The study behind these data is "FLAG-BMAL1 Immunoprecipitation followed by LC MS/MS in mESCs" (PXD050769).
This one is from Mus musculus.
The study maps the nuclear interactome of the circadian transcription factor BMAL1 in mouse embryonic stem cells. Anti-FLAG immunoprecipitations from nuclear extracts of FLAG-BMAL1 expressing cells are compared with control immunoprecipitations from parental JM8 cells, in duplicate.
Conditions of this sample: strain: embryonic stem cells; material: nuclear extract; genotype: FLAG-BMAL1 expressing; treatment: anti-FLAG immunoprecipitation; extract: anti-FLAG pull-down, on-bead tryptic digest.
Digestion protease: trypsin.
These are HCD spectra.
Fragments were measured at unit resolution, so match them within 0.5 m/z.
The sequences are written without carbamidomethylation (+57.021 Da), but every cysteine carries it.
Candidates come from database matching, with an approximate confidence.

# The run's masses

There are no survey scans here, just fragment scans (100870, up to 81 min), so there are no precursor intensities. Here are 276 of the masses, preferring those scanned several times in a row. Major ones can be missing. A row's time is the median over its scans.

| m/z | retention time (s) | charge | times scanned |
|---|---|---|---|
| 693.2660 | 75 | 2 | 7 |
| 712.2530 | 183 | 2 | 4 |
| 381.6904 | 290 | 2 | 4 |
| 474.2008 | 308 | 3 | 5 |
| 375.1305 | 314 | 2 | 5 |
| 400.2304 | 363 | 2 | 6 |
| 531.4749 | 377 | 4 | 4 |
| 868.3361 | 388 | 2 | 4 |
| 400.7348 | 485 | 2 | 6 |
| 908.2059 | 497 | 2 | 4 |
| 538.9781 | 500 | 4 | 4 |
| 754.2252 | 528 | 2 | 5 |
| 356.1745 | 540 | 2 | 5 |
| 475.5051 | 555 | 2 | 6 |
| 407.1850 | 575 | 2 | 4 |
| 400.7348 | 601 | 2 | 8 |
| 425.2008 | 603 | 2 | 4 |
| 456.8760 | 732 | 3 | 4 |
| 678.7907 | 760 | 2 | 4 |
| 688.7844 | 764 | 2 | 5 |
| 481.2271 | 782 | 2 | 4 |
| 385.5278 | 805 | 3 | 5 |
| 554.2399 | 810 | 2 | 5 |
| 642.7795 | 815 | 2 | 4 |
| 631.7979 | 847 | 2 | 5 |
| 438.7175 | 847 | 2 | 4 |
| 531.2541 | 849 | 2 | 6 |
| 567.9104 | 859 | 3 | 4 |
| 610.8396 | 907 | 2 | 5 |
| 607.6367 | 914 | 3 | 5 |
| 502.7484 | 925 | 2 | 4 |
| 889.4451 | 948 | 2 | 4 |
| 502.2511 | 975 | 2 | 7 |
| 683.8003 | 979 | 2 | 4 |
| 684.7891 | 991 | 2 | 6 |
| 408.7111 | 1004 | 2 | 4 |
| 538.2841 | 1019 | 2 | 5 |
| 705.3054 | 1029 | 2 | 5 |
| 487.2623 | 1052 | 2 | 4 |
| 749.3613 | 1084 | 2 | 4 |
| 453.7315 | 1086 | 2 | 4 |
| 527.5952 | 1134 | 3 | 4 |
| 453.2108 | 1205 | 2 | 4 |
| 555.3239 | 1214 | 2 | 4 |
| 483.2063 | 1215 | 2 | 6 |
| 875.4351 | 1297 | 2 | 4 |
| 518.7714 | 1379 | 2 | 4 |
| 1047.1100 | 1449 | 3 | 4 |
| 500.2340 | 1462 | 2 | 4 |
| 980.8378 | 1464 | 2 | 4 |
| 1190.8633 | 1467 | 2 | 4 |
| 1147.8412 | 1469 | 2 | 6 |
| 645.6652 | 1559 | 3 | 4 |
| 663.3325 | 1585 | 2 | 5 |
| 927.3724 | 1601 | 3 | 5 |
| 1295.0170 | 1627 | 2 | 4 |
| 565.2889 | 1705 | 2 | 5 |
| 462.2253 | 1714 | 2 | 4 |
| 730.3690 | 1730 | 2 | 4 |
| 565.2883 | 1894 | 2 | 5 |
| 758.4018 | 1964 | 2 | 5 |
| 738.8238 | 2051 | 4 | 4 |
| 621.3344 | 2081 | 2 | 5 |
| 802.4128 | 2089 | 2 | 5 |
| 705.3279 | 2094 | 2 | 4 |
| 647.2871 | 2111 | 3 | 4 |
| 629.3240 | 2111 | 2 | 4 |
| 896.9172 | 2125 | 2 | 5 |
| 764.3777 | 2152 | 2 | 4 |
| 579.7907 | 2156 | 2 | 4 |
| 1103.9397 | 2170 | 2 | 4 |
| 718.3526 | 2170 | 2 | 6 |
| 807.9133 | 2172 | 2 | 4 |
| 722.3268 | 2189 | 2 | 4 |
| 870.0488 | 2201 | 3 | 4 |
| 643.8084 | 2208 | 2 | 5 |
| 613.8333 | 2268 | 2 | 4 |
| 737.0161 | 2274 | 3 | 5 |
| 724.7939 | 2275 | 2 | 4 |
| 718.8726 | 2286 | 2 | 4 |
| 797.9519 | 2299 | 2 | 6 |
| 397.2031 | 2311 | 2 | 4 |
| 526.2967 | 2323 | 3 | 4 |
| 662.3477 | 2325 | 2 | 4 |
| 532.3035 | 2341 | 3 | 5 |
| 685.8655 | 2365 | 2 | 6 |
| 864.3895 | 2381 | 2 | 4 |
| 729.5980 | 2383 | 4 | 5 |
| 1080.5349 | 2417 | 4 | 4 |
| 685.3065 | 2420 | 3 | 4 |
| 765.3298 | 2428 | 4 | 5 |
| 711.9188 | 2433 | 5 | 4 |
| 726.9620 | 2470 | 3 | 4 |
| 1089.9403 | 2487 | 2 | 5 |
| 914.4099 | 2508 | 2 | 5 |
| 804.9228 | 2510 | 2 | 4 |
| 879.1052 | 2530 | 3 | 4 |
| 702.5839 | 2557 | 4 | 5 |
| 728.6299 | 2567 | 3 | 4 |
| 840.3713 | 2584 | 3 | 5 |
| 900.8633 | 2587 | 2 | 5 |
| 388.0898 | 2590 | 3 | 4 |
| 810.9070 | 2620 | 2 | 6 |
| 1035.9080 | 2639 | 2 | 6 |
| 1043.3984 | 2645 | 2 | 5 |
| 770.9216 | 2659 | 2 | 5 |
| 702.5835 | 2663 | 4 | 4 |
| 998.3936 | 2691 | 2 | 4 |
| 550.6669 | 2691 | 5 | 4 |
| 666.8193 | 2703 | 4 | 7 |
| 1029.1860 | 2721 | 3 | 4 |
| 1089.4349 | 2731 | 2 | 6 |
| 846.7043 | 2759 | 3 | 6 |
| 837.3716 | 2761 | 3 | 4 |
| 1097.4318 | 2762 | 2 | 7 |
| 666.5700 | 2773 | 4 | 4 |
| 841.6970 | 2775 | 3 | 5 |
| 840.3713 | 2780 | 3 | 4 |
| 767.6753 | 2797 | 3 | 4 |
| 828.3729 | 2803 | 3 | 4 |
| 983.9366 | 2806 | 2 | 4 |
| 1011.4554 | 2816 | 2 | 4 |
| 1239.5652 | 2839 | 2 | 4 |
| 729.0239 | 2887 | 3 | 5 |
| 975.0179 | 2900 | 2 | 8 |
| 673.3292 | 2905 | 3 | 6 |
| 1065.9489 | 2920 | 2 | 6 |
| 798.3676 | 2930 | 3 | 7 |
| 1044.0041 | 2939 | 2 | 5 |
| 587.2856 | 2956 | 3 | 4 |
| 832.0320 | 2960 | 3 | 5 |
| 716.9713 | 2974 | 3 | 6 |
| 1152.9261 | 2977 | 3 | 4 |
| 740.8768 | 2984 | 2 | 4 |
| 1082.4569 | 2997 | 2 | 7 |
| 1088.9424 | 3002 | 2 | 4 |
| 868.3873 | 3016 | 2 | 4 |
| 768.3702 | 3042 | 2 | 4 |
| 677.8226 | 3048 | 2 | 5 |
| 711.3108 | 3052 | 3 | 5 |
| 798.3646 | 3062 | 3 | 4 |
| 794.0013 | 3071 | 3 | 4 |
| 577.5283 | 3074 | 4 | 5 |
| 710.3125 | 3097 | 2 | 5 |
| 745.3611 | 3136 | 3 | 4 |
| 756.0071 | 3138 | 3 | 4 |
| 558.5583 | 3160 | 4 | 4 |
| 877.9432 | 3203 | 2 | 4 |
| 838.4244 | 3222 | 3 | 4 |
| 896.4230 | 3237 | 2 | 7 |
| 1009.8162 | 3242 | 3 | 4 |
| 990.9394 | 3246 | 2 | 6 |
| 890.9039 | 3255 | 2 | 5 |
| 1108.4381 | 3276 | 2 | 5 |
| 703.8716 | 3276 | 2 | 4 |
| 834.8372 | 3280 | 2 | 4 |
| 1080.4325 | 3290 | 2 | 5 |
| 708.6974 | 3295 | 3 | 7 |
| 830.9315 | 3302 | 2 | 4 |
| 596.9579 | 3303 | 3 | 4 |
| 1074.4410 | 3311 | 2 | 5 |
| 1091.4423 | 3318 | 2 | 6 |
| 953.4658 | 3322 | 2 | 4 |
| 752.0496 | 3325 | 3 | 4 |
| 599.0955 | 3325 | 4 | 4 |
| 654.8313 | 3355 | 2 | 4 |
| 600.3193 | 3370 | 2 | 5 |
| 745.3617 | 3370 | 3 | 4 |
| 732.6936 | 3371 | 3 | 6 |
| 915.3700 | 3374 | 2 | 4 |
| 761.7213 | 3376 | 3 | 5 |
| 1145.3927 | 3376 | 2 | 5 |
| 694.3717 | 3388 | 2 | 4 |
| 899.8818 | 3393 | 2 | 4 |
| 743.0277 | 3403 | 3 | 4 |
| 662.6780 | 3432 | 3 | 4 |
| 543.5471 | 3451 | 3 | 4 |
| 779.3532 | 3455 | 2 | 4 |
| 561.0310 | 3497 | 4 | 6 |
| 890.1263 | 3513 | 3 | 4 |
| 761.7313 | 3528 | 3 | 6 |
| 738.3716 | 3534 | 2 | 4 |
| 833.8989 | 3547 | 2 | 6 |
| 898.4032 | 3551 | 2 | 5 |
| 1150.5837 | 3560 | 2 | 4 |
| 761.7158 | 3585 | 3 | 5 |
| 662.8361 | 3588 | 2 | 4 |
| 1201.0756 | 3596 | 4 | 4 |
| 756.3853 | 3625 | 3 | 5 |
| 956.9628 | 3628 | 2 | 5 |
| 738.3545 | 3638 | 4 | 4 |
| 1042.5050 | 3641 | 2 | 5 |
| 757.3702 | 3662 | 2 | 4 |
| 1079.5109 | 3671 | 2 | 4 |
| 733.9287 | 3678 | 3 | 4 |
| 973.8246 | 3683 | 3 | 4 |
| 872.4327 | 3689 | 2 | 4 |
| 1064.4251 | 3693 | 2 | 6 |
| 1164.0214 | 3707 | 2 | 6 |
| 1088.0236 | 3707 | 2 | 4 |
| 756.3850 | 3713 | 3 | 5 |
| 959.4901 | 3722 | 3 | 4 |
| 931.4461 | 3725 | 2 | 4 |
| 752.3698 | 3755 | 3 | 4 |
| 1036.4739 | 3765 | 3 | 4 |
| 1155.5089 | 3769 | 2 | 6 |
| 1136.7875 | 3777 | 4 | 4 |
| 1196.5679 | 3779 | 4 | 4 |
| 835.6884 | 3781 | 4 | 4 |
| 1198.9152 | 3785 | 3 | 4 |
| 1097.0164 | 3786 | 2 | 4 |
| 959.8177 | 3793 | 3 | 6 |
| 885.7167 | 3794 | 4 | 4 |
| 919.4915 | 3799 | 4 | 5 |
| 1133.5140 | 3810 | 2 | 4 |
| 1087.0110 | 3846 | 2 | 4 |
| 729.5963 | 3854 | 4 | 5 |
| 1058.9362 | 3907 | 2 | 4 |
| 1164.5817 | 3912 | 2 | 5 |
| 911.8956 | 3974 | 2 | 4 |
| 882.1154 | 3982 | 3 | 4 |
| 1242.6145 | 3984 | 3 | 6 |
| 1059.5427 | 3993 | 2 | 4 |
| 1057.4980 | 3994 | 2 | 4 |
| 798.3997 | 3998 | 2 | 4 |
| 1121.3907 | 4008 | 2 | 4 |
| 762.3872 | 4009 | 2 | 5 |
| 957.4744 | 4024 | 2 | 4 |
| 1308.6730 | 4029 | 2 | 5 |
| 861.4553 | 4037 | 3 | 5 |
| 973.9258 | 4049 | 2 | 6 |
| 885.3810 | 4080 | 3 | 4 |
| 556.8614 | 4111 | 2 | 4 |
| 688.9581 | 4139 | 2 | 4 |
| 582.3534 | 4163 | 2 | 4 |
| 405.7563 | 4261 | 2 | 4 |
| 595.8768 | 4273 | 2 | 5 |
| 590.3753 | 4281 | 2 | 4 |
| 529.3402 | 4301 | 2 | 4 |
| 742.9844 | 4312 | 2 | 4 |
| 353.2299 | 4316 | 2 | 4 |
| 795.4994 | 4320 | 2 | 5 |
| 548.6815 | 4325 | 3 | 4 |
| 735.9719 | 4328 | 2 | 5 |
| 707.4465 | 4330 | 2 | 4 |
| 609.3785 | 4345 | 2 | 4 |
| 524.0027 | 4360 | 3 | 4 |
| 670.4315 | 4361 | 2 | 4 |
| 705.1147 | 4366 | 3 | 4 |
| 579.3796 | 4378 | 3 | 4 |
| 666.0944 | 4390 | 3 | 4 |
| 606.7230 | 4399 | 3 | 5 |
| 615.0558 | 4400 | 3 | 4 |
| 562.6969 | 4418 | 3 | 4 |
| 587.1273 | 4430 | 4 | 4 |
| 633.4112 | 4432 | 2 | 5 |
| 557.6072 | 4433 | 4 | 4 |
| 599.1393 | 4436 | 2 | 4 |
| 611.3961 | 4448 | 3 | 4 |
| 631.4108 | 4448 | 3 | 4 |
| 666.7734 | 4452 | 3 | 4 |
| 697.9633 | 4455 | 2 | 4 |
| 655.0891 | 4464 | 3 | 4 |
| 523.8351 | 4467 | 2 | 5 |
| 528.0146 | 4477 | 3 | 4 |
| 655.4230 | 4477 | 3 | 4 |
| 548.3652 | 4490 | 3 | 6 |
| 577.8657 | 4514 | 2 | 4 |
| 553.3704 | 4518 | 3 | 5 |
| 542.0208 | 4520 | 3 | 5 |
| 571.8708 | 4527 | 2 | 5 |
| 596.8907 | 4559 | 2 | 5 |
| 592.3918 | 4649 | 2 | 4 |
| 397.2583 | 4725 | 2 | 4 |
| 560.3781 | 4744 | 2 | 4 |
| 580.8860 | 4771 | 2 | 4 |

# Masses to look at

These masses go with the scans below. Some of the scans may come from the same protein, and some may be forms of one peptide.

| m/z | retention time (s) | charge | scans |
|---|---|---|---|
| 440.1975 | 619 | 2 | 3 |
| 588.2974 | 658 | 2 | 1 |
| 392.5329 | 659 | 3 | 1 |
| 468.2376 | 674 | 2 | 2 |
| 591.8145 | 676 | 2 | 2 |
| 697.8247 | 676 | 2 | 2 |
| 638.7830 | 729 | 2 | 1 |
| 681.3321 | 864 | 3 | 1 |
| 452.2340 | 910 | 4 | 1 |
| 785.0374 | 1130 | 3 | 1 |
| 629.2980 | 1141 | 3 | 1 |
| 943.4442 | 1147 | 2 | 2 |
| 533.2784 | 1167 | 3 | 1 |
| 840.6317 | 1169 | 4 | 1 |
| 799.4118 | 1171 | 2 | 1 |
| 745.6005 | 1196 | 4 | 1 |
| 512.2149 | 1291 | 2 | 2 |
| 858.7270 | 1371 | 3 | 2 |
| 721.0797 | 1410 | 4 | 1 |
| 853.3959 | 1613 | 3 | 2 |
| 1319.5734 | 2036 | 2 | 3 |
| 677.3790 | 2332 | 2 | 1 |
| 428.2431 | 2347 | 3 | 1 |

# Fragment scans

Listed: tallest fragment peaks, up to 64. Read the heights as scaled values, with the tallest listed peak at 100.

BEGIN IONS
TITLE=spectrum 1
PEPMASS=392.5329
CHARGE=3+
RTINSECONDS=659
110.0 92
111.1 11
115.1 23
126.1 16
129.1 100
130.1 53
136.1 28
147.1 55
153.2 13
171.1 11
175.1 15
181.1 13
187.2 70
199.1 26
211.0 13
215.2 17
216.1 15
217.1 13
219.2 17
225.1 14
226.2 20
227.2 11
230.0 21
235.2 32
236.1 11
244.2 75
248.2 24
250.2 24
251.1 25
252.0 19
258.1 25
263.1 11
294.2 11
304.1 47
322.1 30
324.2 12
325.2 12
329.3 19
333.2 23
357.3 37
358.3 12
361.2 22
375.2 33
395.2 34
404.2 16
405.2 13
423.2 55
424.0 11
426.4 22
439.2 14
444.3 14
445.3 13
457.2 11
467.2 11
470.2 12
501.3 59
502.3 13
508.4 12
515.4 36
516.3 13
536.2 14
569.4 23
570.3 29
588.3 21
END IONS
Fragment ions: y1+ = 147.1; y3+ = 404.2; b3+ = 357.3; b4+ = 444.3; b10++ = 515.4; a1+ or y1-H2O+ = 129.1; b2-H2O+ or y2-H2O+ = 226.2; y2+ or b2+ = 244.2; b5++ or y4++ = 251.1; y4+ or b5+ = 501.3; y5+ or b6+ = 588.3; b3+ 13C = 358.3
Sequences that fit:
1. RSLSGSSPCPK (prob. 99%)
Source protein: Serine/arginine repetitive matrix protein 2 (Srrm2, Q8BTI8)

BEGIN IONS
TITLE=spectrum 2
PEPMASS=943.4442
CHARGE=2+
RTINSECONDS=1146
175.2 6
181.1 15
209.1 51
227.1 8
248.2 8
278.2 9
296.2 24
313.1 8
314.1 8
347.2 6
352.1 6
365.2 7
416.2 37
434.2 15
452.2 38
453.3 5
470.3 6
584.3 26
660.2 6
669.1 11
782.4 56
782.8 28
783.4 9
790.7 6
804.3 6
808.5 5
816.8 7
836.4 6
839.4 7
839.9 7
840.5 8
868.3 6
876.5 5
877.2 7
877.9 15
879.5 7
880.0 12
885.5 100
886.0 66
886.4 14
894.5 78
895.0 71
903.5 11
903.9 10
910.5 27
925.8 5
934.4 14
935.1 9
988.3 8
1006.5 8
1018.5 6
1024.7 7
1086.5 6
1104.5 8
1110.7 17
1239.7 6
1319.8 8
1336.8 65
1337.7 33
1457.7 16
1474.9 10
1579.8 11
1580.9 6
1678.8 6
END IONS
Fragment ions: y1+ = 175.2; y4+ = 416.2; y6+ = 584.3; y8+ = 782.4; y9+ = 910.5; y11+ = 1110.7; y12+ = 1239.7; y13+ = 1336.8; y13++ = 669.1; y16++ = 839.4; b2+ = 209.1; b3+ = 296.2; b10+ = 1104.5; y5-NH3+ = 470.3; y13-NH3+ = 1319.8; y16-H3PO4+ = 1579.8; y16-H3PO4++ = 790.7; b3-H2O+ = 278.2; b4-H2O+ = 365.2; b5-H3PO4+ = 452.2; b10-H3PO4+ = 1006.5; b10-H2O+ = 1086.5; a2+ = 181.1; parent-H3PO4++ = 894.5; parent-H2O++ = 934.4; b5-H3PO4+ 13C = 453.3; y13+ 13C = 1337.7; y16-H3PO4+ 13C = 1580.9
Sequences that fit:
1. HASSS(ph)PESLKPTPAPGSR (prob. 85%)
2. HASS(ph)SPESLKPTPAPGSR (prob. 10%)
Source protein: Serine/arginine repetitive matrix protein 2 (Srrm2, Q8BTI8)

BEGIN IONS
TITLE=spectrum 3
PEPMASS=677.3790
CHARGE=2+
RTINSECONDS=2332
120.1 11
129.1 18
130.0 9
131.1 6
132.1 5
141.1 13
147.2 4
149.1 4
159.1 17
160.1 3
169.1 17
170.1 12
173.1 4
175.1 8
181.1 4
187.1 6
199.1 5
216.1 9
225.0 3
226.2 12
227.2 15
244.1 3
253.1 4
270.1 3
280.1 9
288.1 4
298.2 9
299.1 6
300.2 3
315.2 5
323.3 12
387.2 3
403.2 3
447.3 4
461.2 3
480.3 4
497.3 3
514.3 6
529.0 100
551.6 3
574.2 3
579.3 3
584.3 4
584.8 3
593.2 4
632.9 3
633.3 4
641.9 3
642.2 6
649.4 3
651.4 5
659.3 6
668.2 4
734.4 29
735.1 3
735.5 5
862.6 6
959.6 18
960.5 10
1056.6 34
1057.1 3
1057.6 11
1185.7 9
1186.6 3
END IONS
Fragment ions: y1+ = 175.1; y3+ = 387.2; y6+ = 734.4; y8+ = 959.6; y8++ = 480.3; y9+ = 1056.6; y9++ = 529.0; y10+ = 1185.7; y11++ = 641.9; b2+ = 169.1; b3+ = 298.2; b3-H2O+ = 280.1; a2+ = 141.1; a3+ = 270.1; y8+ 13C = 960.5; y10+ 13C = 1186.6
Sequences that fit:
1. APEPPKPYSLVR (prob. 99%)
Source protein: Serine/arginine repetitive matrix protein 2 (Srrm2, Q8BTI8)

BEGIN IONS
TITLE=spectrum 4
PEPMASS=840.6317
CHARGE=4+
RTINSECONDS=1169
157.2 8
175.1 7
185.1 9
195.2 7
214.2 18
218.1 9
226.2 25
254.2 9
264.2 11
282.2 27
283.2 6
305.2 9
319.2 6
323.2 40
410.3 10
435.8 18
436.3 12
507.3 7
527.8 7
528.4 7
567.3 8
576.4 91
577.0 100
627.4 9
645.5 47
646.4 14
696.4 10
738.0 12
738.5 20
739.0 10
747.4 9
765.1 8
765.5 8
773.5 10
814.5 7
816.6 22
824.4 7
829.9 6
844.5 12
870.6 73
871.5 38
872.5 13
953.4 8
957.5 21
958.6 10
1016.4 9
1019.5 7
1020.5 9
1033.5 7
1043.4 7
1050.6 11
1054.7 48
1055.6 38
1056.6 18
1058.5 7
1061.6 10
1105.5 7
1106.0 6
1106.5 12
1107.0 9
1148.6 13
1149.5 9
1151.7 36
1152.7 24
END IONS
Fragment ions: y1+ = 175.1; y3+ = 319.2; y6+ = 645.5; y6++ = 323.2; y7+ = 773.5; y8+ = 870.6; y8++ = 435.8; y9+ = 957.5; y10+ = 1054.7; y10++ = 527.8; y11+ = 1151.7; y11++ = 576.4; y21++ = 1106.5; y28+++ = 1019.5; b2+ = 218.1; b3+ = 305.2; b6+ = 627.4; b9+ = 1020.5; b10+ = 1148.6; b15++ = 829.9; y1-H2O+ = 157.2; b7-H3PO4+ = 696.4; b10-H3PO4+ = 1050.6; b16-H3PO4++ = 824.4; parent-H3PO4++++ = 816.6; y6+ 13C = 646.4; y8+ 13C = 871.5; y9+ 13C = 958.6; y10+ 13C = 1055.6; b10+ 13C = 1149.5; y11+ 13C = 1152.7
Sequences that fit:
1. GCSPPKS(ph)PEKPPQSTSSESCPPSPQPTKGSR (prob. 55%)
2. GCS(ph)PPKSPEKPPQSTSSESCPPSPQPTKGSR (prob. 15%)
Source protein: Serine/arginine repetitive matrix protein 2 (Srrm2, Q8BTI8), if the peptide is right

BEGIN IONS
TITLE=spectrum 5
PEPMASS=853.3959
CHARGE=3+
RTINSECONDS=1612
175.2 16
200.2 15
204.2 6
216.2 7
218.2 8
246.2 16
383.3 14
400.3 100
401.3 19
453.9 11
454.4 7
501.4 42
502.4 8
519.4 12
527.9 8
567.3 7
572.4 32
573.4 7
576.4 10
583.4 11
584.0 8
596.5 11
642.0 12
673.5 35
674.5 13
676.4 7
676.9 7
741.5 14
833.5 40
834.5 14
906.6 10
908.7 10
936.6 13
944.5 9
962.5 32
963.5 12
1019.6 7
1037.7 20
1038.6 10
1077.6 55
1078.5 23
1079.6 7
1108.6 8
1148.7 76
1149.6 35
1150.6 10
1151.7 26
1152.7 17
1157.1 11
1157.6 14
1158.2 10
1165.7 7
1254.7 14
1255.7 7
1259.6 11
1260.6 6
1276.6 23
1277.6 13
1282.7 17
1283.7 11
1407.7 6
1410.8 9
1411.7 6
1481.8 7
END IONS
Fragment ions: y1+ = 175.2; y3+ = 400.3; y4+ = 501.4; y5+ = 572.4; y6+ = 673.5; y7+ = 833.5; y8+ = 962.5; y9+ = 1077.6; y10+ = 1148.7; y11+ = 1276.6; y12+ = 1407.7; y20++ = 1108.6; y21++ = 1157.1; b3+ = 246.2; b6+ = 596.5; b10+ = 936.6; b11+ = 1037.7; b11++ = 519.4; b12+ = 1151.7; b12++ = 576.4; b13+ = 1282.7; b13++ = 642.0; b14+ = 1410.8; b15+ = 1481.8; b15++ = 741.5; y3-NH3+ = 383.3; y8-H2O+ = 944.5; y11-NH3+ = 1259.6; b7-NH3+ = 676.4; b11-H2O+ = 1019.6; b12-H2O++ = 567.3; a3+ = 218.2; y3+ 13C = 401.3; y4+ 13C = 502.4; y5+ 13C = 573.4; y6+ 13C = 674.5; y7+ 13C = 834.5; y8+ 13C = 963.5; b11+ 13C = 1038.6; y9+ 13C = 1078.5; y10+ 13C = 1149.6; b12+ 13C = 1152.7; y11-NH3+ 13C = 1260.6; y11+ 13C = 1277.6; b13+ 13C = 1283.7; b14+ 13C = 1411.7
Sequences that fit:
1. SGTPPRPGSVTNMQADECTATPQR (prob. 99%)
Source protein: Serine/arginine repetitive matrix protein 2 (Srrm2, Q8BTI8)

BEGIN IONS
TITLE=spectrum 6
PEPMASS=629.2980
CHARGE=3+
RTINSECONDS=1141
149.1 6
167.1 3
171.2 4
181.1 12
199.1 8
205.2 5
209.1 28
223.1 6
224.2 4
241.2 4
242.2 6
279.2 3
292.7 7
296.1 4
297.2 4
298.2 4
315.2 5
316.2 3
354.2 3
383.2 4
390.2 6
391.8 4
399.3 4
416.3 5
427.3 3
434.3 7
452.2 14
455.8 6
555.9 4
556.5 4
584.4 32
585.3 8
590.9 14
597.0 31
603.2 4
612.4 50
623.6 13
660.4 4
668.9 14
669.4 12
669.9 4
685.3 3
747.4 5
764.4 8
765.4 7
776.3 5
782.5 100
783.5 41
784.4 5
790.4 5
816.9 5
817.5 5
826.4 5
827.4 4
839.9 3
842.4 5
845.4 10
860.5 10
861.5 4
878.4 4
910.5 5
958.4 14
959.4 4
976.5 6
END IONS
The same neutral mass as scan 2, at another charge and at about the same time. Shared peaks include scan 2's b2+, b3+, y4+, y6+, y8+, y9+ and y13++.
Fragment ions: y4+ = 416.3; y6+ = 584.4; y7+ = 685.3; y8+ = 782.5; y9+ = 910.5; y9++ = 455.8; y11++ = 555.9; y13++ = 668.9; b2+ = 209.1; b3+ = 296.1; b7+ = 776.3; b9+ = 976.5; b5-H3PO4+ = 452.2; b8-H2O+ = 845.4; b9-H3PO4+ = 878.4; b9-H2O+ = 958.4; a2+ = 181.1; parent-H3PO4+++ = 597.0; parent-H2O+++ = 623.6; y6+ 13C = 585.3; y8+ 13C = 783.5; b9-H2O+ 13C = 959.4
Sequences that fit:
1. HASSS(ph)PESLKPTPAPGSR (prob. 80%)
2. HASS(ph)SPESLKPTPAPGSR (prob. 15%)
Source protein: Serine/arginine repetitive matrix protein 2 (Srrm2, Q8BTI8)

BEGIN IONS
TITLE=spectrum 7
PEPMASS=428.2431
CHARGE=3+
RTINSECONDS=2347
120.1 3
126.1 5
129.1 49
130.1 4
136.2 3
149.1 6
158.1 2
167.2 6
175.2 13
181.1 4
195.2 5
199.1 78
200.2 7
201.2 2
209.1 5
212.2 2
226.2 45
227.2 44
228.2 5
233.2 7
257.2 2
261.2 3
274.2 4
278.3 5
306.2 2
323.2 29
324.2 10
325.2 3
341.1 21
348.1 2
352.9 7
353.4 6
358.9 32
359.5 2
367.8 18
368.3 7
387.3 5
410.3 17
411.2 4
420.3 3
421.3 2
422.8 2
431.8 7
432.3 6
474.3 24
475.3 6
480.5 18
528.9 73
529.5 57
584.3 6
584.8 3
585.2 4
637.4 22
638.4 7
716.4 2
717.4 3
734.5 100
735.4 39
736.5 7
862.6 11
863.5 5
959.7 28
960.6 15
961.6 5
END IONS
Relative to scan 3, the neutral mass is about 71.04 Da lighter. Shared peaks include scan 3's y1+, y3+, y6+, y8+, y8++ and y9++.
Fragment ions: y1+ = 175.2; y2+ = 274.2; y3+ = 387.3; y4+ = 474.3; y5+ = 637.4; y6+ = 734.5; y6++ = 367.8; y7+ = 862.6; y7++ = 431.8; y8+ = 959.7; y8++ = 480.5; y9++ = 528.9; y2-NH3+ = 257.2; y6-NH3+ = 717.4; y6-H2O++ = 358.9; b3-H2O+ = 306.2; a2+ = 199.1; immonium Y = 136.2; y4+ 13C = 475.3; y5+ 13C = 638.4; y6+ 13C = 735.4; y7+ 13C = 863.5; y8+ 13C = 960.6
Sequences that fit:
1. PEPPKPYSLVR (prob. 99%)
Source protein: Serine/arginine repetitive matrix protein 2 (Srrm2, Q8BTI8)

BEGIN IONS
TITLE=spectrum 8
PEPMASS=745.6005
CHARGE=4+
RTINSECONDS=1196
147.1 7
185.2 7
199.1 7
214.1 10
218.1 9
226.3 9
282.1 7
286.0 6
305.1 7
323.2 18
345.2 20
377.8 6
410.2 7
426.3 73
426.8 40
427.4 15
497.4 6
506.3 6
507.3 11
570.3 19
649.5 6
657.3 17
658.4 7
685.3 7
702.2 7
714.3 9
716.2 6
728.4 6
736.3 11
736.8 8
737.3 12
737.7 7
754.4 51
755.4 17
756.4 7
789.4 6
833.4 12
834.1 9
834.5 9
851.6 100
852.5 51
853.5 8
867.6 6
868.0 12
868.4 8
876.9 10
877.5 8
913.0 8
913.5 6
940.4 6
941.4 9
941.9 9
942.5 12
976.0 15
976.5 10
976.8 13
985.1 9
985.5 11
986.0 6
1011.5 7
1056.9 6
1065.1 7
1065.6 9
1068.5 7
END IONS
Fragment ions: y1+ = 147.1; y3+ = 345.2; y5+ = 570.3; y6+ = 657.3; y7+ = 754.4; y7++ = 377.8; y8+ = 851.6; y8++ = 426.3; y9+ = 1011.5; y9++ = 506.3; b2+ = 218.1; b3+ = 305.1; b7+ = 714.3; b9+ = 940.4; b10+ = 1068.5; b17++ = 876.9; b18++ = 941.4; b19++ = 985.1; b20++ = 1065.1; b17-H2O++ = 868.0; b19-H2O++ = 976.0; b16++ or y8-H2O+ = 833.4; y6+ 13C = 658.4; y7+ 13C = 755.4; y8+ 13C = 852.5
Sequences that fit:
1. GCSPPKSPEKPPQSTSSESCPPSPQPTK (prob. 99%)
Source protein: Serine/arginine repetitive matrix protein 2 (Srrm2, Q8BTI8)

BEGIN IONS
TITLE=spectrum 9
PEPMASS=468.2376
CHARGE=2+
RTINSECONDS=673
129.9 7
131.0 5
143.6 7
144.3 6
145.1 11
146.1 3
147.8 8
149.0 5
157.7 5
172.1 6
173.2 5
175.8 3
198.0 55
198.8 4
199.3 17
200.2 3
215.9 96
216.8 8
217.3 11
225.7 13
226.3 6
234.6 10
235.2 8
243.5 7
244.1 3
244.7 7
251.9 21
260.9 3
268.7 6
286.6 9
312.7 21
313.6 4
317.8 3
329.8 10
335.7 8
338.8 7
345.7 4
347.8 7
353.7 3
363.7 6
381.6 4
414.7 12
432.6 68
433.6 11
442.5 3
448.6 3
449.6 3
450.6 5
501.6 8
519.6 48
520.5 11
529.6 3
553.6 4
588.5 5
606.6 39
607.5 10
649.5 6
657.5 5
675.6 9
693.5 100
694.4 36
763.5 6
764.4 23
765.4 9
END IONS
Fragment ions: y2+ = 234.6; y4+ = 432.6; y5+ = 519.6; y6+ = 606.6; y7+ = 693.5; b2+ = 243.5; y6-H2O+ = 588.5; y7-H2O+ = 675.6; y4+ 13C = 433.6; y5+ 13C = 520.5; y6+ 13C = 607.5; y7+ 13C = 694.4
Sequences that fit:
1. EISSSPTSK (prob. 90%)
Source protein: Serine/arginine repetitive matrix protein 2 (Srrm2, Q8BTI8)

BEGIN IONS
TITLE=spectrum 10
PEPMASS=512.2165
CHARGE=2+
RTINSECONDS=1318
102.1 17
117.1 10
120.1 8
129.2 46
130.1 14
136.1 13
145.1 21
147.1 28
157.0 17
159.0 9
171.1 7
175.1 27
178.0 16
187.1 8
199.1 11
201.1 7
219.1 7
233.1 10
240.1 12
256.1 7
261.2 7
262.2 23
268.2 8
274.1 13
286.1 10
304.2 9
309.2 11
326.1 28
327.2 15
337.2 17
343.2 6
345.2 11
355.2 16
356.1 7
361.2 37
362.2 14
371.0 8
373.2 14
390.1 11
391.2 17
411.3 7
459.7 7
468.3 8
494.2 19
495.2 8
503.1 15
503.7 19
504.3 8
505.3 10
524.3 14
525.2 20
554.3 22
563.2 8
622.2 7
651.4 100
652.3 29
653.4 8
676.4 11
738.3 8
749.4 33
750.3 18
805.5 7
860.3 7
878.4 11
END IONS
Fragment ions: y1+ = 147.1; y2+ = 262.2; y3+ = 391.2; y4+ = 554.3; y5+ = 651.4; y5++ = 326.1; y6+ = 738.3; b2+ = 199.1; b3+ = 286.1; y1-H2O+ = 129.2; b3-H2O+ = 268.2; b4-H2O+ = 355.2; b8-NH3+ = 860.3; a2+ = 171.1; b4+ or y3-H2O+ = 373.2; parent-H2O++ = 503.1; immonium Y = 136.1; y5+ 13C = 652.3
Sequences that fit:
1. (pyro)-QSSSPYEDK (prob. 99%)
Source protein: Serine/arginine repetitive matrix protein 2 (Srrm2, Q8BTI8)

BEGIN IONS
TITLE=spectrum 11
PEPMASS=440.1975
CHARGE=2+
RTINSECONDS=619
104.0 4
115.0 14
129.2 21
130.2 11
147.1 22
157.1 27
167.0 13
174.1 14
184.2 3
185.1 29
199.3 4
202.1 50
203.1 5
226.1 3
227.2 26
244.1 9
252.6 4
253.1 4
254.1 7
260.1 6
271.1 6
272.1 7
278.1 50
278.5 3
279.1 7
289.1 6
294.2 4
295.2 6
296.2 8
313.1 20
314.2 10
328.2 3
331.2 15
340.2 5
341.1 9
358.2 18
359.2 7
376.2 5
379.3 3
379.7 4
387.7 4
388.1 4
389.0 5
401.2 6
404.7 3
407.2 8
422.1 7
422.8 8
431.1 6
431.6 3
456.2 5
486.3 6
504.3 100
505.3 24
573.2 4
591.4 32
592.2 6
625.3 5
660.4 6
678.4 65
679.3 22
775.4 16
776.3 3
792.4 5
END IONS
Fragment ions: y1+ = 147.1; y2+ = 278.1; y3+ = 407.2; y4+ = 504.3; y5+ = 591.4; y5++ = 296.2; y6+ = 678.4; y7+ = 792.4; b2+ = 202.1; b3+ = 289.1; b4+ = 376.2; y1-H2O+ = 129.2; y4-H2O+ = 486.3; y5-H2O+ = 573.2; y6-H2O+ = 660.4; y7-NH3+ = 775.4; b2-NH3+ = 185.1; b3-H2O+ = 271.1; b3-NH3+ = 272.1; b4-H2O+ = 358.2; b5-NH3+ = 456.2; a2+ = 174.1; immonium M = 104.0; y4+ 13C = 505.3; y5+ 13C = 592.2; y6+ 13C = 679.3; y7-NH3+ 13C = 776.3
Sequences that fit:
1. SNSSPEMK (prob. 99%)
Source protein: Serine/arginine repetitive matrix protein 2 (Srrm2, Q8BTI8)

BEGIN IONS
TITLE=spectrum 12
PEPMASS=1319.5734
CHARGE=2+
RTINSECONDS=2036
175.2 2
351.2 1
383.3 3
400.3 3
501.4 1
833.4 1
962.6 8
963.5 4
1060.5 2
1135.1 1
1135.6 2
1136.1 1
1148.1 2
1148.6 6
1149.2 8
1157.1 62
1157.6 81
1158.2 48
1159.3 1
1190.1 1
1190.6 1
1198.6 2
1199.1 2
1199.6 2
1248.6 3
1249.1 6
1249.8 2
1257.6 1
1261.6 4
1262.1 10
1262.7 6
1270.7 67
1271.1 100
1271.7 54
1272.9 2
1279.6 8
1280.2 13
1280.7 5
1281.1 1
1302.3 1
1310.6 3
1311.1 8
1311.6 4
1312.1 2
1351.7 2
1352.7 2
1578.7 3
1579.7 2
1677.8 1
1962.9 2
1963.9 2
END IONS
Compared with scan 5, this peptide measures about 79.97 Da heavier. Recurring here: scan 5's y1+, y3+, y4+, y7+, y8+, y10+ and y21++.
Fragment ions: y1+ = 175.2; y3+ = 400.3; y4+ = 501.4; y7+ = 833.4; y8+ = 962.6; y10+ = 1148.6; y21++ = 1157.1; y3-NH3+ = 383.3; y21-H2O++ = 1148.1; y22-H3PO4++ = 1198.6; b16-H3PO4+ = 1578.7; parent-H3PO4++ = 1270.7; parent-H2O++ = 1310.6; y8+ 13C = 963.5; b16-H3PO4+ 13C = 1579.7
Sequences that fit:
1. SGT(ph)PPRPGSVTNMQADECTATPQR (prob. 70%)
2. S(ph)GTPPRPGSVTNMQADECTATPQR (prob. 15%)
Source protein: Serine/arginine repetitive matrix protein 2 (Srrm2, Q8BTI8)

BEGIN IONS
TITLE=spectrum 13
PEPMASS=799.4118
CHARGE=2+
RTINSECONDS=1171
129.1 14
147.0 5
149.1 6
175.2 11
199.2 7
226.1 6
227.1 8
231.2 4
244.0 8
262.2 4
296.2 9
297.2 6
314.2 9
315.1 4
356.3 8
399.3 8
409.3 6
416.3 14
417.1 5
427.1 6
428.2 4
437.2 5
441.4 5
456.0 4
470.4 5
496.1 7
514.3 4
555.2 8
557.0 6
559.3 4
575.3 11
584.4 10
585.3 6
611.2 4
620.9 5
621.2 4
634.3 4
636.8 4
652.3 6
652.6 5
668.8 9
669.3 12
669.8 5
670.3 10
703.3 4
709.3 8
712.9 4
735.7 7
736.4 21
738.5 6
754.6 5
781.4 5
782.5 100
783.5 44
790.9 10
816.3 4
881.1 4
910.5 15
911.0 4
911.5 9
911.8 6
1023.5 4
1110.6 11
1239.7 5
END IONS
Compared with scan 2, the neutral mass is about 288.06 Da lighter. Recurring here: that scan's y4+, y6+, y8+, y9+, y11+ and y12+. Shifted by that mass: scan 2's b10+ to 816.3 (b8+ here).
Fragment ions: y4+ = 416.3; y6+ = 584.4; y8+ = 782.5; y9+ = 910.5; y9++ = 456.0; y11+ = 1110.6; y12+ = 1239.7; b6+ = 575.3; b8+ = 816.3; y4-NH3+ = 399.3; y1+ or b2+ = 175.2; y13++ or b14++ = 668.8; y8+ 13C = 783.5
Sequences that fit:
1. SSSPESLKPTPAPGSR (prob. 99%)
Source protein: Serine/arginine repetitive matrix protein 2 (Srrm2, Q8BTI8)

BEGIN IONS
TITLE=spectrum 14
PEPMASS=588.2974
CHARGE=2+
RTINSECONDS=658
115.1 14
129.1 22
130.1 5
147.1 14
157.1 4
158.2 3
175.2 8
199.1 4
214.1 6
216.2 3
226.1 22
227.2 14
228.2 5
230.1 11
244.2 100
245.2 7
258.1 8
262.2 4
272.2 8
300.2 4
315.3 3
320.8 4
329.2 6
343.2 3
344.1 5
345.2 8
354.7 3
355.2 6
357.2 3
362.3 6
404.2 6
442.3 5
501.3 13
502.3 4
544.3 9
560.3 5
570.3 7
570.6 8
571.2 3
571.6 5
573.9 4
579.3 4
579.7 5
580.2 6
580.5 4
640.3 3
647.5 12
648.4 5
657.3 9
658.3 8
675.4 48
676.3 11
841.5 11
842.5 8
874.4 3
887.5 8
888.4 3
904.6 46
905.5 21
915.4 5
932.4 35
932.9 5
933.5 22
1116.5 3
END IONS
Same neutral mass as scan 1, in a different charge state and at about the same time. Shared peaks include that scan's b3+, y1+ and y3+.
Fragment ions: y1+ = 147.1; y3+ = 404.2; y9+ = 932.4; b3+ = 357.2; a2+ = 216.2; a3+ = 329.2; a6+ = 560.3; y1-H2O+ or a1+ = 129.1; b2-H2O+ or y2-H2O+ = 226.1; y2+ or b2+ = 244.2; y4+ or b5+ = 501.3; b7-H2O+ or y6-H2O+ = 657.3; y6+ or b7+ = 675.4; parent-H2O++ = 579.3
Sequences that fit:
1. RSLSGSSPCPK (prob. 99%)
Source protein: Serine/arginine repetitive matrix protein 2 (Srrm2, Q8BTI8)

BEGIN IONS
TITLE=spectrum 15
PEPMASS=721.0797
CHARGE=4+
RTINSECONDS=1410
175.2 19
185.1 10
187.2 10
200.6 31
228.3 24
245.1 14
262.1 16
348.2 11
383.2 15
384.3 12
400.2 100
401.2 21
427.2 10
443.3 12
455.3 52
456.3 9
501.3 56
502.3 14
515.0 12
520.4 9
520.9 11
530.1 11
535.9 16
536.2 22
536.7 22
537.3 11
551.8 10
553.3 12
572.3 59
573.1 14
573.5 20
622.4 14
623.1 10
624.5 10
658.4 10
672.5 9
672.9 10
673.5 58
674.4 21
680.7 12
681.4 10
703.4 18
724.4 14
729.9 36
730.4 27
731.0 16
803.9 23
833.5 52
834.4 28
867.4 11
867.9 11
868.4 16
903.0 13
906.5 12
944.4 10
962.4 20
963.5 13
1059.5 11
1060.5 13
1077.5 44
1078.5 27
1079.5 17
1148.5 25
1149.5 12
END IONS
Fragment ions: y1+ = 175.2; y3+ = 400.2; y3++ = 200.6; y4+ = 501.3; y5+ = 572.3; y6+ = 673.5; y7+ = 833.5; y8+ = 962.4; y9+ = 1077.5; y10+ = 1148.5; b2+ = 228.3; b5+ = 553.3; b13++ = 672.9; b14++ = 729.9; b16++ = 867.4; b17++ = 903.0; y3-NH3+ = 383.2; y8-H2O+ = 944.4; y9-NH3+ = 1060.5; b5-H3PO4+ = 455.3; b5-NH3+ or b15+++ = 536.2; b12++ or a6+ = 622.4; y3+ 13C = 401.2; b5-H3PO4+ 13C = 456.3; y4+ 13C = 502.3; y5+ 13C = 573.1; y6+ 13C = 674.4; y7+ 13C = 834.4; y8+ 13C = 963.5; y9+ 13C = 1078.5; y10+ 13C = 1149.5
Sequences that fit:
1. VKSGT(ph)PPRPGSVTNM(ox)QADECTATPQR (prob. 40%)
2. VKS(ph)GTPPRPGSVTNM(ox)QADECTATPQR (prob. 40%)
3. VKSGTPPRPGS(ph)VTNM(ox)QADECTATPQR (prob. 15%)
Source protein: Serine/arginine repetitive matrix protein 2 (Srrm2, Q8BTI8)

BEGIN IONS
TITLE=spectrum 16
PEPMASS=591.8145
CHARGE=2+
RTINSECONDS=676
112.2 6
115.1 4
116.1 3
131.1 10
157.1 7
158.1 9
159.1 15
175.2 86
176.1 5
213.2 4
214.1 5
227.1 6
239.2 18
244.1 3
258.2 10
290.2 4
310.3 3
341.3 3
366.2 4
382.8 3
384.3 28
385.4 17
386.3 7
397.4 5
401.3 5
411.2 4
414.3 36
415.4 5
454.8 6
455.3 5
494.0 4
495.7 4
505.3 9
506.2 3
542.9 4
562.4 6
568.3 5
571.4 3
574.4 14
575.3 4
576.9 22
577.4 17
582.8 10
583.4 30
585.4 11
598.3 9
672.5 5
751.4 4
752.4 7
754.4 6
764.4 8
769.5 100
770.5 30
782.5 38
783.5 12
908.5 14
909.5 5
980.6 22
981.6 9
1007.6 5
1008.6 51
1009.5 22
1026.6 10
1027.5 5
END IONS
Fragment ions: y1+ = 175.2; y3+ = 401.3; y5+ = 585.4; y6+ = 672.5; y7+ = 769.5; b2+ = 159.1; b3+ = 258.2; b4+ = 414.3; b6+ = 598.3; b8+ = 782.5; b10+ = 1008.6; y1-H2O+ = 157.1; y1-NH3+ = 158.1; y3-NH3+ = 384.3; y5-NH3+ = 568.3; y7-H2O+ = 751.4; y7-NH3+ = 752.4; y8-NH3+ = 908.5; y9-NH3+ = 1007.6; b8-H2O+ = 764.4; a2+ = 131.1; a10+ = 980.6; parent-H2O++ = 582.8; b4+ 13C = 415.4; y7+ 13C = 770.5; b8+ 13C = 783.5; y8-NH3+ 13C = 909.5; b10+ 13C = 1009.5
Sequences that fit:
1. SAVRPSPSPER (prob. 99%)
Source protein: Serine/arginine repetitive matrix protein 2 (Srrm2, Q8BTI8)

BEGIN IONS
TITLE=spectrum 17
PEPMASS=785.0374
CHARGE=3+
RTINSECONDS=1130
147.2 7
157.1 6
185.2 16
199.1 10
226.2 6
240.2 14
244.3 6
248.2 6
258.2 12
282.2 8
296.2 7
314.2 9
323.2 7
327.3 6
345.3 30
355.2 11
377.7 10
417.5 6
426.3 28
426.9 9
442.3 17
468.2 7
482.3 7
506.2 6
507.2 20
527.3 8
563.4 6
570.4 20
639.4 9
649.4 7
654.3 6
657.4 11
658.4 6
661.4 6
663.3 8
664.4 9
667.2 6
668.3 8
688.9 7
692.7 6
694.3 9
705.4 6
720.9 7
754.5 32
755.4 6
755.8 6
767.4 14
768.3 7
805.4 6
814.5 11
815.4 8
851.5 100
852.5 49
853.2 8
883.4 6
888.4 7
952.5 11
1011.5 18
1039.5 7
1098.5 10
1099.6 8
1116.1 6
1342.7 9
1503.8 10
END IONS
Relative to scan 8, the neutral mass is about 626.28 Da lighter. Recurring here: scan 8's y1+, y3+, y5+, y6+, y7+, y9+ and y9++. Moved by the same mass: scan 8's b9+ to 314.2 (b3+ here), b10+ to 442.3 (b4+ here).
Fragment ions: y1+ = 147.2; y2+ = 248.2; y3+ = 345.3; y5+ = 570.4; y6+ = 657.4; y7+ = 754.5; y9+ = 1011.5; y9++ = 506.2; y10+ = 1098.5; b2+ = 185.2; b3+ = 314.2; b4+ = 442.3; b9+ = 952.5; b10+ = 1039.5; b13+ = 1342.7; y3-H2O+ = 327.3; y6-H2O+ = 639.4; b3-H2O+ = 296.2; b17-H2O++ = 883.4; a2+ = 157.1; b8++ or y8++ = 426.3; b13-H2O++ or b13-NH3++ = 663.3; y8+ or b8+ = 851.5; y7+ 13C = 755.4; y10+ 13C = 1099.6
Sequences that fit:
1. SPEKPPQSTSSESCPPSPQPTK (prob. 99%)
Source protein: Serine/arginine repetitive matrix protein 2 (Srrm2, Q8BTI8)

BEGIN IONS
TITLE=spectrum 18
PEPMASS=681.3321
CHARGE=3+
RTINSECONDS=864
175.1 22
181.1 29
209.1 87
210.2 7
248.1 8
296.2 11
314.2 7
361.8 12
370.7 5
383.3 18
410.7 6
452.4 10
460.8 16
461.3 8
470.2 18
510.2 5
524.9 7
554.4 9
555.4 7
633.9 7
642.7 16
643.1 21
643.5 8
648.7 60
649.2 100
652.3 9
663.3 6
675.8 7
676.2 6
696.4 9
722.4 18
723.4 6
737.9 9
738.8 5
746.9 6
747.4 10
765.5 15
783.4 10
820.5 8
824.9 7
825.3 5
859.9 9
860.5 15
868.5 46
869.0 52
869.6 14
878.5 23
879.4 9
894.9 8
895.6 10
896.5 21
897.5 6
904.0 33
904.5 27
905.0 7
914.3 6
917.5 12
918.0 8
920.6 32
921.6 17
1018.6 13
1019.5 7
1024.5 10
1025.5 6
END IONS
Relative to scan 2, this peptide measures about 156.10 Da heavier. The peaks in common include that scan's b2+, b3+ and y1+. Moved by the same mass, divided by the ion's charge: that scan's y16++ to 917.5 (y17++ here).
Fragment ions: y1+ = 175.1; y7++ = 370.7; y9+ = 1018.6; y17++ = 917.5; b2+ = 209.1; b3+ = 296.2; b4+ = 383.3; b5+ = 470.2; b7+ = 696.4; b8+ = 783.4; b9+ = 896.5; b10+ = 1024.5; y2-NH3+ = 314.2; y7-H2O+ = 722.4; y9-H3PO4++ = 460.8; y10-H3PO4++ = 524.9; y16-H3PO4++ = 824.9; y17-H3PO4++ = 868.5; y18-H3PO4++ = 904.0; b9-H2O+ = 878.5; a2+ = 181.1; y5-H2O+ or y15+++ = 554.4; parent-H3PO4+++ = 648.7; b9-H2O+ 13C = 879.4; b9+ 13C = 897.5; y9+ 13C = 1019.5; b10+ 13C = 1025.5
Sequences that fit:
1. HASSSPESLKPT(ph)PAPGSRR (prob. 55%)
2. HASSSPESLKPTPAPGS(ph)RR (prob. 35%)
Source protein: Serine/arginine repetitive matrix protein 2 (Srrm2, Q8BTI8)

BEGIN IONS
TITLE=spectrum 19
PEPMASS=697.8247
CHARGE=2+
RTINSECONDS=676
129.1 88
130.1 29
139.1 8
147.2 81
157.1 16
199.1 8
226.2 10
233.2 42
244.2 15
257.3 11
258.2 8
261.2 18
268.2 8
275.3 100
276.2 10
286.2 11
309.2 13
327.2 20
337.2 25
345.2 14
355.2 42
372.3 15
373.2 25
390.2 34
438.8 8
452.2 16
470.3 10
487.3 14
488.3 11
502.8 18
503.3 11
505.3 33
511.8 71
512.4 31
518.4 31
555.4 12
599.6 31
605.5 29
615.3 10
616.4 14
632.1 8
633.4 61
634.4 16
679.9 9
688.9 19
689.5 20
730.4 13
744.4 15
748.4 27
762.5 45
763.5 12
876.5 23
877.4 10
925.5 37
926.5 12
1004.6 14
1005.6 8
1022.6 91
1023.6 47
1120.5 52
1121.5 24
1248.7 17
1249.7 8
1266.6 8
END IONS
Against scan 10, the neutral mass is about 371.22 Da heavier. Shared peaks include that scan's b2+, b3+ and y1+. Shifted by that mass, divided by the ion's charge: scan 10's y2+ to 633.4 (y5+ here), y3+ to 762.5 (y6+ here), y4+ to 925.5 (y7+ here), y5+ to 1022.6 (y8+ here), y5++ to 511.8 (y8++ here).
Fragment ions: y1+ = 147.2; y2+ = 275.3; y3+ = 390.2; y4+ = 518.4; y5+ = 633.4; y6+ = 762.5; y7+ = 925.5; y8+ = 1022.6; y8++ = 511.8; y9++ = 555.4; b2+ = 199.1; b3+ = 286.2; b4+ = 373.2; b5+ = 470.3; b8+ = 877.4; b10+ = 1120.5; b11+ = 1248.7; y1-H2O+ = 129.1; y2-H2O+ = 257.3; y3-H2O+ = 372.3; y8-H2O+ = 1004.6; y11-NH3+ = 1266.6; b3-H2O+ = 268.2; b4-H2O+ = 355.2; b5-H2O+ = 452.2; b6-H2O+ = 615.3; a4+ = 345.2; y5-NH3+ or b6-NH3+ = 616.4; y6-H2O+ or b7-H2O+ = 744.4; parent-H2O++ = 688.9; y5+ 13C = 634.4; y6+ 13C = 763.5; y7+ 13C = 926.5; y8+ 13C = 1023.6; b10+ 13C = 1121.5; b11+ 13C = 1249.7
Sequences that fit:
1. (pyro)-QSSSPYEDKDKK (prob. 99%)
Source protein: Serine/arginine repetitive matrix protein 2 (Srrm2, Q8BTI8)

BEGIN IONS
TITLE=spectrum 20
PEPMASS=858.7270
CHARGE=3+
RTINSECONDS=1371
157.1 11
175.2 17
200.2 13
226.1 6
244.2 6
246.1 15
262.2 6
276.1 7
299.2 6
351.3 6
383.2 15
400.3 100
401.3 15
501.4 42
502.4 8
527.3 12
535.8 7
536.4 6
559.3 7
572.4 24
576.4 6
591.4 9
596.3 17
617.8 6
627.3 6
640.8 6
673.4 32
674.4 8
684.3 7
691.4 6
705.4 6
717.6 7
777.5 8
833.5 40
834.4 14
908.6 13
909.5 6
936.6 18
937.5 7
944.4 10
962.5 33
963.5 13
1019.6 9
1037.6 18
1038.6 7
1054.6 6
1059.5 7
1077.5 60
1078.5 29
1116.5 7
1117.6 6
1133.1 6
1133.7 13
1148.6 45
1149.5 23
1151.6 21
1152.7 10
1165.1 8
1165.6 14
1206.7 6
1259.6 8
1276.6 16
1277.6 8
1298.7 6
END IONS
Relative to scan 5, this peptide measures about 15.99 Da heavier. Shared peaks include scan 5's y4+, y5+, y6+, y7+, y8+, y9+, y10+ and y11+. Moved by the same mass, divided by the ion's charge: scan 5's b13+ to 1298.7, y20++ to 1116.5, y21++ to 1165.1.
Fragment ions: y1+ = 175.2; y3+ = 400.3; y4+ = 501.4; y5+ = 572.4; y6+ = 673.4; y7+ = 833.5; y8+ = 962.5; y9+ = 1077.5; y10+ = 1148.6; y11+ = 1276.6; y20++ = 1116.5; y21++ = 1165.1; b3+ = 246.1; b6+ = 596.3; b10+ = 936.6; b12+ = 1151.6; b12++ = 576.4; b13+ = 1298.7; y1-H2O+ = 157.1; y3-NH3+ = 383.2; y8-H2O+ = 944.4; y11-NH3+ = 1259.6; y22-H2O++ = 1206.7; b11-H2O+ = 1019.6; b12-H2O+ = 1133.7; b13-H2O++ = 640.8; a10+ = 908.6; b11+ or b20++ = 1037.6; y3+ 13C = 401.3; y4+ 13C = 502.4; y6+ 13C = 674.4; y7+ 13C = 834.4; b10+ 13C = 937.5; y8+ 13C = 963.5; y9+ 13C = 1078.5; y10+ 13C = 1149.5; b12+ 13C = 1152.7; y11+ 13C = 1277.6
Sequences that fit:
1. SGTPPRPGSVTNM(ox)QADECTATPQR (prob. 99%)
Source protein: Serine/arginine repetitive matrix protein 2 (Srrm2, Q8BTI8)

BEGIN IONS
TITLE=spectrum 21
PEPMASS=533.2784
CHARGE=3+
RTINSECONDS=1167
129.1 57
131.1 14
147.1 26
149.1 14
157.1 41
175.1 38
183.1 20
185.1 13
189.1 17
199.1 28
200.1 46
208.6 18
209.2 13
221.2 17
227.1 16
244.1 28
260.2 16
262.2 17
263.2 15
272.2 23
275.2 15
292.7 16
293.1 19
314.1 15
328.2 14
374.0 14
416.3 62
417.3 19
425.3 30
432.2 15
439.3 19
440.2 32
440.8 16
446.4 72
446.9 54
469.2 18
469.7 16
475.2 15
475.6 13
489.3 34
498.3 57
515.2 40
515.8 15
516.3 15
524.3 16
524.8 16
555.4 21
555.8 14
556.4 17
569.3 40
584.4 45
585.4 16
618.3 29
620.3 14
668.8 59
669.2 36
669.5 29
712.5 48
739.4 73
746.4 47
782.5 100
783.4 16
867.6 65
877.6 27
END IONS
The same neutral mass as scan 13, at another charge and at about the same time. The peaks in common include that scan's y4+, y6+ and y8+.
Fragment ions: y4+ = 416.3; y4++ = 208.6; y6+ = 584.4; y6++ = 292.7; y8+ = 782.5; y11++ = 555.8; y13+++ = 446.4; a2+ = 147.1; y1-H2O+ or b2-H2O+ = 157.1; y1+ or b2+ = 175.1; y2+ or b3+ = 262.2; y13++ or b14++ = 668.8; b15++ or y14++ = 712.5; y4+ 13C = 417.3; y6+ 13C = 585.4; y8+ 13C = 783.4
Sequences that fit:
1. SSSPESLKPTPAPGSR (prob. 99%)
Source protein: Serine/arginine repetitive matrix protein 2 (Srrm2, Q8BTI8)

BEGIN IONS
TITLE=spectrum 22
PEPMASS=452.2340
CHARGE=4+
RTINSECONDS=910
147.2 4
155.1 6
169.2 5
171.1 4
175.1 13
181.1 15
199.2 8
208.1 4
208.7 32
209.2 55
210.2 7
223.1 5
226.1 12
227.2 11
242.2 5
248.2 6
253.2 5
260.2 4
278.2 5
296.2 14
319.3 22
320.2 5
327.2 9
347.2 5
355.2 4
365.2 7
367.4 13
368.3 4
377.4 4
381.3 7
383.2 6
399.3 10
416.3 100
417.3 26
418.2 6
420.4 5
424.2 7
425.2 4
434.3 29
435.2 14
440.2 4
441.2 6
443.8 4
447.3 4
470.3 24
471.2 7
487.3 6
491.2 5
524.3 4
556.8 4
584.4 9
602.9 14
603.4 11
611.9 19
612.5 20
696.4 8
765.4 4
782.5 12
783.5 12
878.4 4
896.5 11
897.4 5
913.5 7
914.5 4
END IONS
Relative to scan 2, this peptide measures about 79.97 Da lighter. Recurring here: scan 2's b2+, b3+, y1+, y4+, y6+ and y8+.
Fragment ions: y1+ = 175.1; y3+ = 319.3; y4+ = 416.3; y4++ = 208.7; y5+ = 487.3; y6+ = 584.4; y8+ = 782.5; b2+ = 209.2; b3+ = 296.2; b4+ = 383.2; b5+ = 470.3; b7+ = 696.4; b8+ = 783.5; b9+ = 896.5; y4-NH3+ = 399.3; b3-H2O+ = 278.2; b9-H2O+ = 878.4; b12-H2O++ = 602.9; a2+ = 181.1; y4+ 13C = 417.3; b5+ 13C = 471.2; b9+ 13C = 897.4
Sequences that fit:
1. HASSSPESLKPTPAPGSR (prob. 99%)
Source protein: Serine/arginine repetitive matrix protein 2 (Srrm2, Q8BTI8)

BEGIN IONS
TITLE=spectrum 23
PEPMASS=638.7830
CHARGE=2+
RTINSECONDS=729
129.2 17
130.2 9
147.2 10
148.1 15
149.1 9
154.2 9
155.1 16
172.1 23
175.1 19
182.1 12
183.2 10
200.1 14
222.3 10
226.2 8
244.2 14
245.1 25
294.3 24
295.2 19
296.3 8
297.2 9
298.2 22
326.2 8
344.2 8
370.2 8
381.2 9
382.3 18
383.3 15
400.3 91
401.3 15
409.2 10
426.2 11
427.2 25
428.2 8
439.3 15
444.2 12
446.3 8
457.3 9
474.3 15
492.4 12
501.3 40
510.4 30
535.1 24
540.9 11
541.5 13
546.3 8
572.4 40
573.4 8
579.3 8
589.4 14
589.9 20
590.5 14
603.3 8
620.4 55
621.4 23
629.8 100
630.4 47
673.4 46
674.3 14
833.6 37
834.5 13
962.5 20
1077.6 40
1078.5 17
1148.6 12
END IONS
Against scan 5, this peptide measures about 1281.61 Da lighter. Shared peaks include that scan's y3+, y4+, y5+, y6+, y7+, y8+, y9+ and y10+. Shifted by that mass: that scan's b15+ to 200.1 (b2+ here).
Fragment ions: y1+ = 175.1; y3+ = 400.3; y4+ = 501.3; y5+ = 572.4; y6+ = 673.4; y7+ = 833.6; y8+ = 962.5; y9+ = 1077.6; y10+ = 1148.6; b2+ = 200.1; b4+ = 444.2; y3-H2O+ = 382.3; b2-H2O+ = 182.1; b3-H2O+ = 297.2; b3-NH3+ = 298.2; b4-H2O+ = 426.2; b4-NH3+ = 427.2; a2+ = 172.1; parent-H2O++ = 629.8; y3+ 13C = 401.3; b4-NH3+ 13C = 428.2; y5+ 13C = 573.4; y6+ 13C = 674.3; y7+ 13C = 834.5; y9+ 13C = 1078.5
Sequences that fit:
1. QADECTATPQR (prob. 99%)
Source protein: Serine/arginine repetitive matrix protein 2 (Srrm2, Q8BTI8)

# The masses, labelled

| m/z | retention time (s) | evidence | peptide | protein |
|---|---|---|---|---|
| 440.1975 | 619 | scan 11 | SNSSPEMK | Srrm2 |
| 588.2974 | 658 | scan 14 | RSLSGSSPCPK | Srrm2 |
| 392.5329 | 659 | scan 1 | RSLSGSSPCPK | Srrm2 |
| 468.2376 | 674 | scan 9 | EISSSPTSK | Srrm2 |
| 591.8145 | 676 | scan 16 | SAVRPSPSPER | Srrm2 |
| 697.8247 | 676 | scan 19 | (pyro)-QSSSPYEDKDKK | Srrm2 |
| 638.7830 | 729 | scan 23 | QADECTATPQR | Srrm2 |
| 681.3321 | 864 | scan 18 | HASSSPESLKPT(ph)PAPGSRR (site uncertain) | Srrm2 |
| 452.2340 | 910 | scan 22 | HASSSPESLKPTPAPGSR | Srrm2 |
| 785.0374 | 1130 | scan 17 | SPEKPPQSTSSESCPPSPQPTK | Srrm2 |
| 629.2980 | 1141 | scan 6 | HASSS(ph)PESLKPTPAPGSR (site uncertain) | Srrm2 |
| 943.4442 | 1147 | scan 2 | HASSS(ph)PESLKPTPAPGSR (site uncertain) | Srrm2 |
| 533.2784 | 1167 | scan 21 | SSSPESLKPTPAPGSR | Srrm2 |
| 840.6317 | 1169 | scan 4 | GCSPPKS(ph)PEKPPQSTSSESCPPSPQPTKGSR (uncertain) | Srrm2, if the peptide is right |
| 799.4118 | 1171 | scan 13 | SSSPESLKPTPAPGSR | Srrm2 |
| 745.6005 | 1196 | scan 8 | GCSPPKSPEKPPQSTSSESCPPSPQPTK | Srrm2 |
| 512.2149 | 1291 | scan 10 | (pyro)-QSSSPYEDK | Srrm2 |
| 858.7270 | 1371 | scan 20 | SGTPPRPGSVTNM(ox)QADECTATPQR | Srrm2 |
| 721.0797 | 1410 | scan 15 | VKSGT(ph)PPRPGSVTNM(ox)QADECTATPQR (site uncertain) | Srrm2 |
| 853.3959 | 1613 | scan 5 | SGTPPRPGSVTNMQADECTATPQR | Srrm2 |
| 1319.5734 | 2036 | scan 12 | SGT(ph)PPRPGSVTNMQADECTATPQR (site uncertain) | Srrm2 |
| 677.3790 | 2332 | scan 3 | APEPPKPYSLVR | Srrm2 |
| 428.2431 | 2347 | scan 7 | PEPPKPYSLVR | Srrm2 |

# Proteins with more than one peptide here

- Scans 1, 2, 3, 5, 6, 7, 8, 9, 10, 11, 12, 13, 14, 15, 16, 17, 18, 19, 20, 21, 22 and 23: 16 peptides of Serine/arginine repetitive matrix protein 2 (Srrm2, Q8BTI8). These scans cover residues 164-175, 330-341, 344-354, 400-427, 431-458, 741-748, 772-782 and 819-844 of its 2703 residues. Scan 4 may belong here too.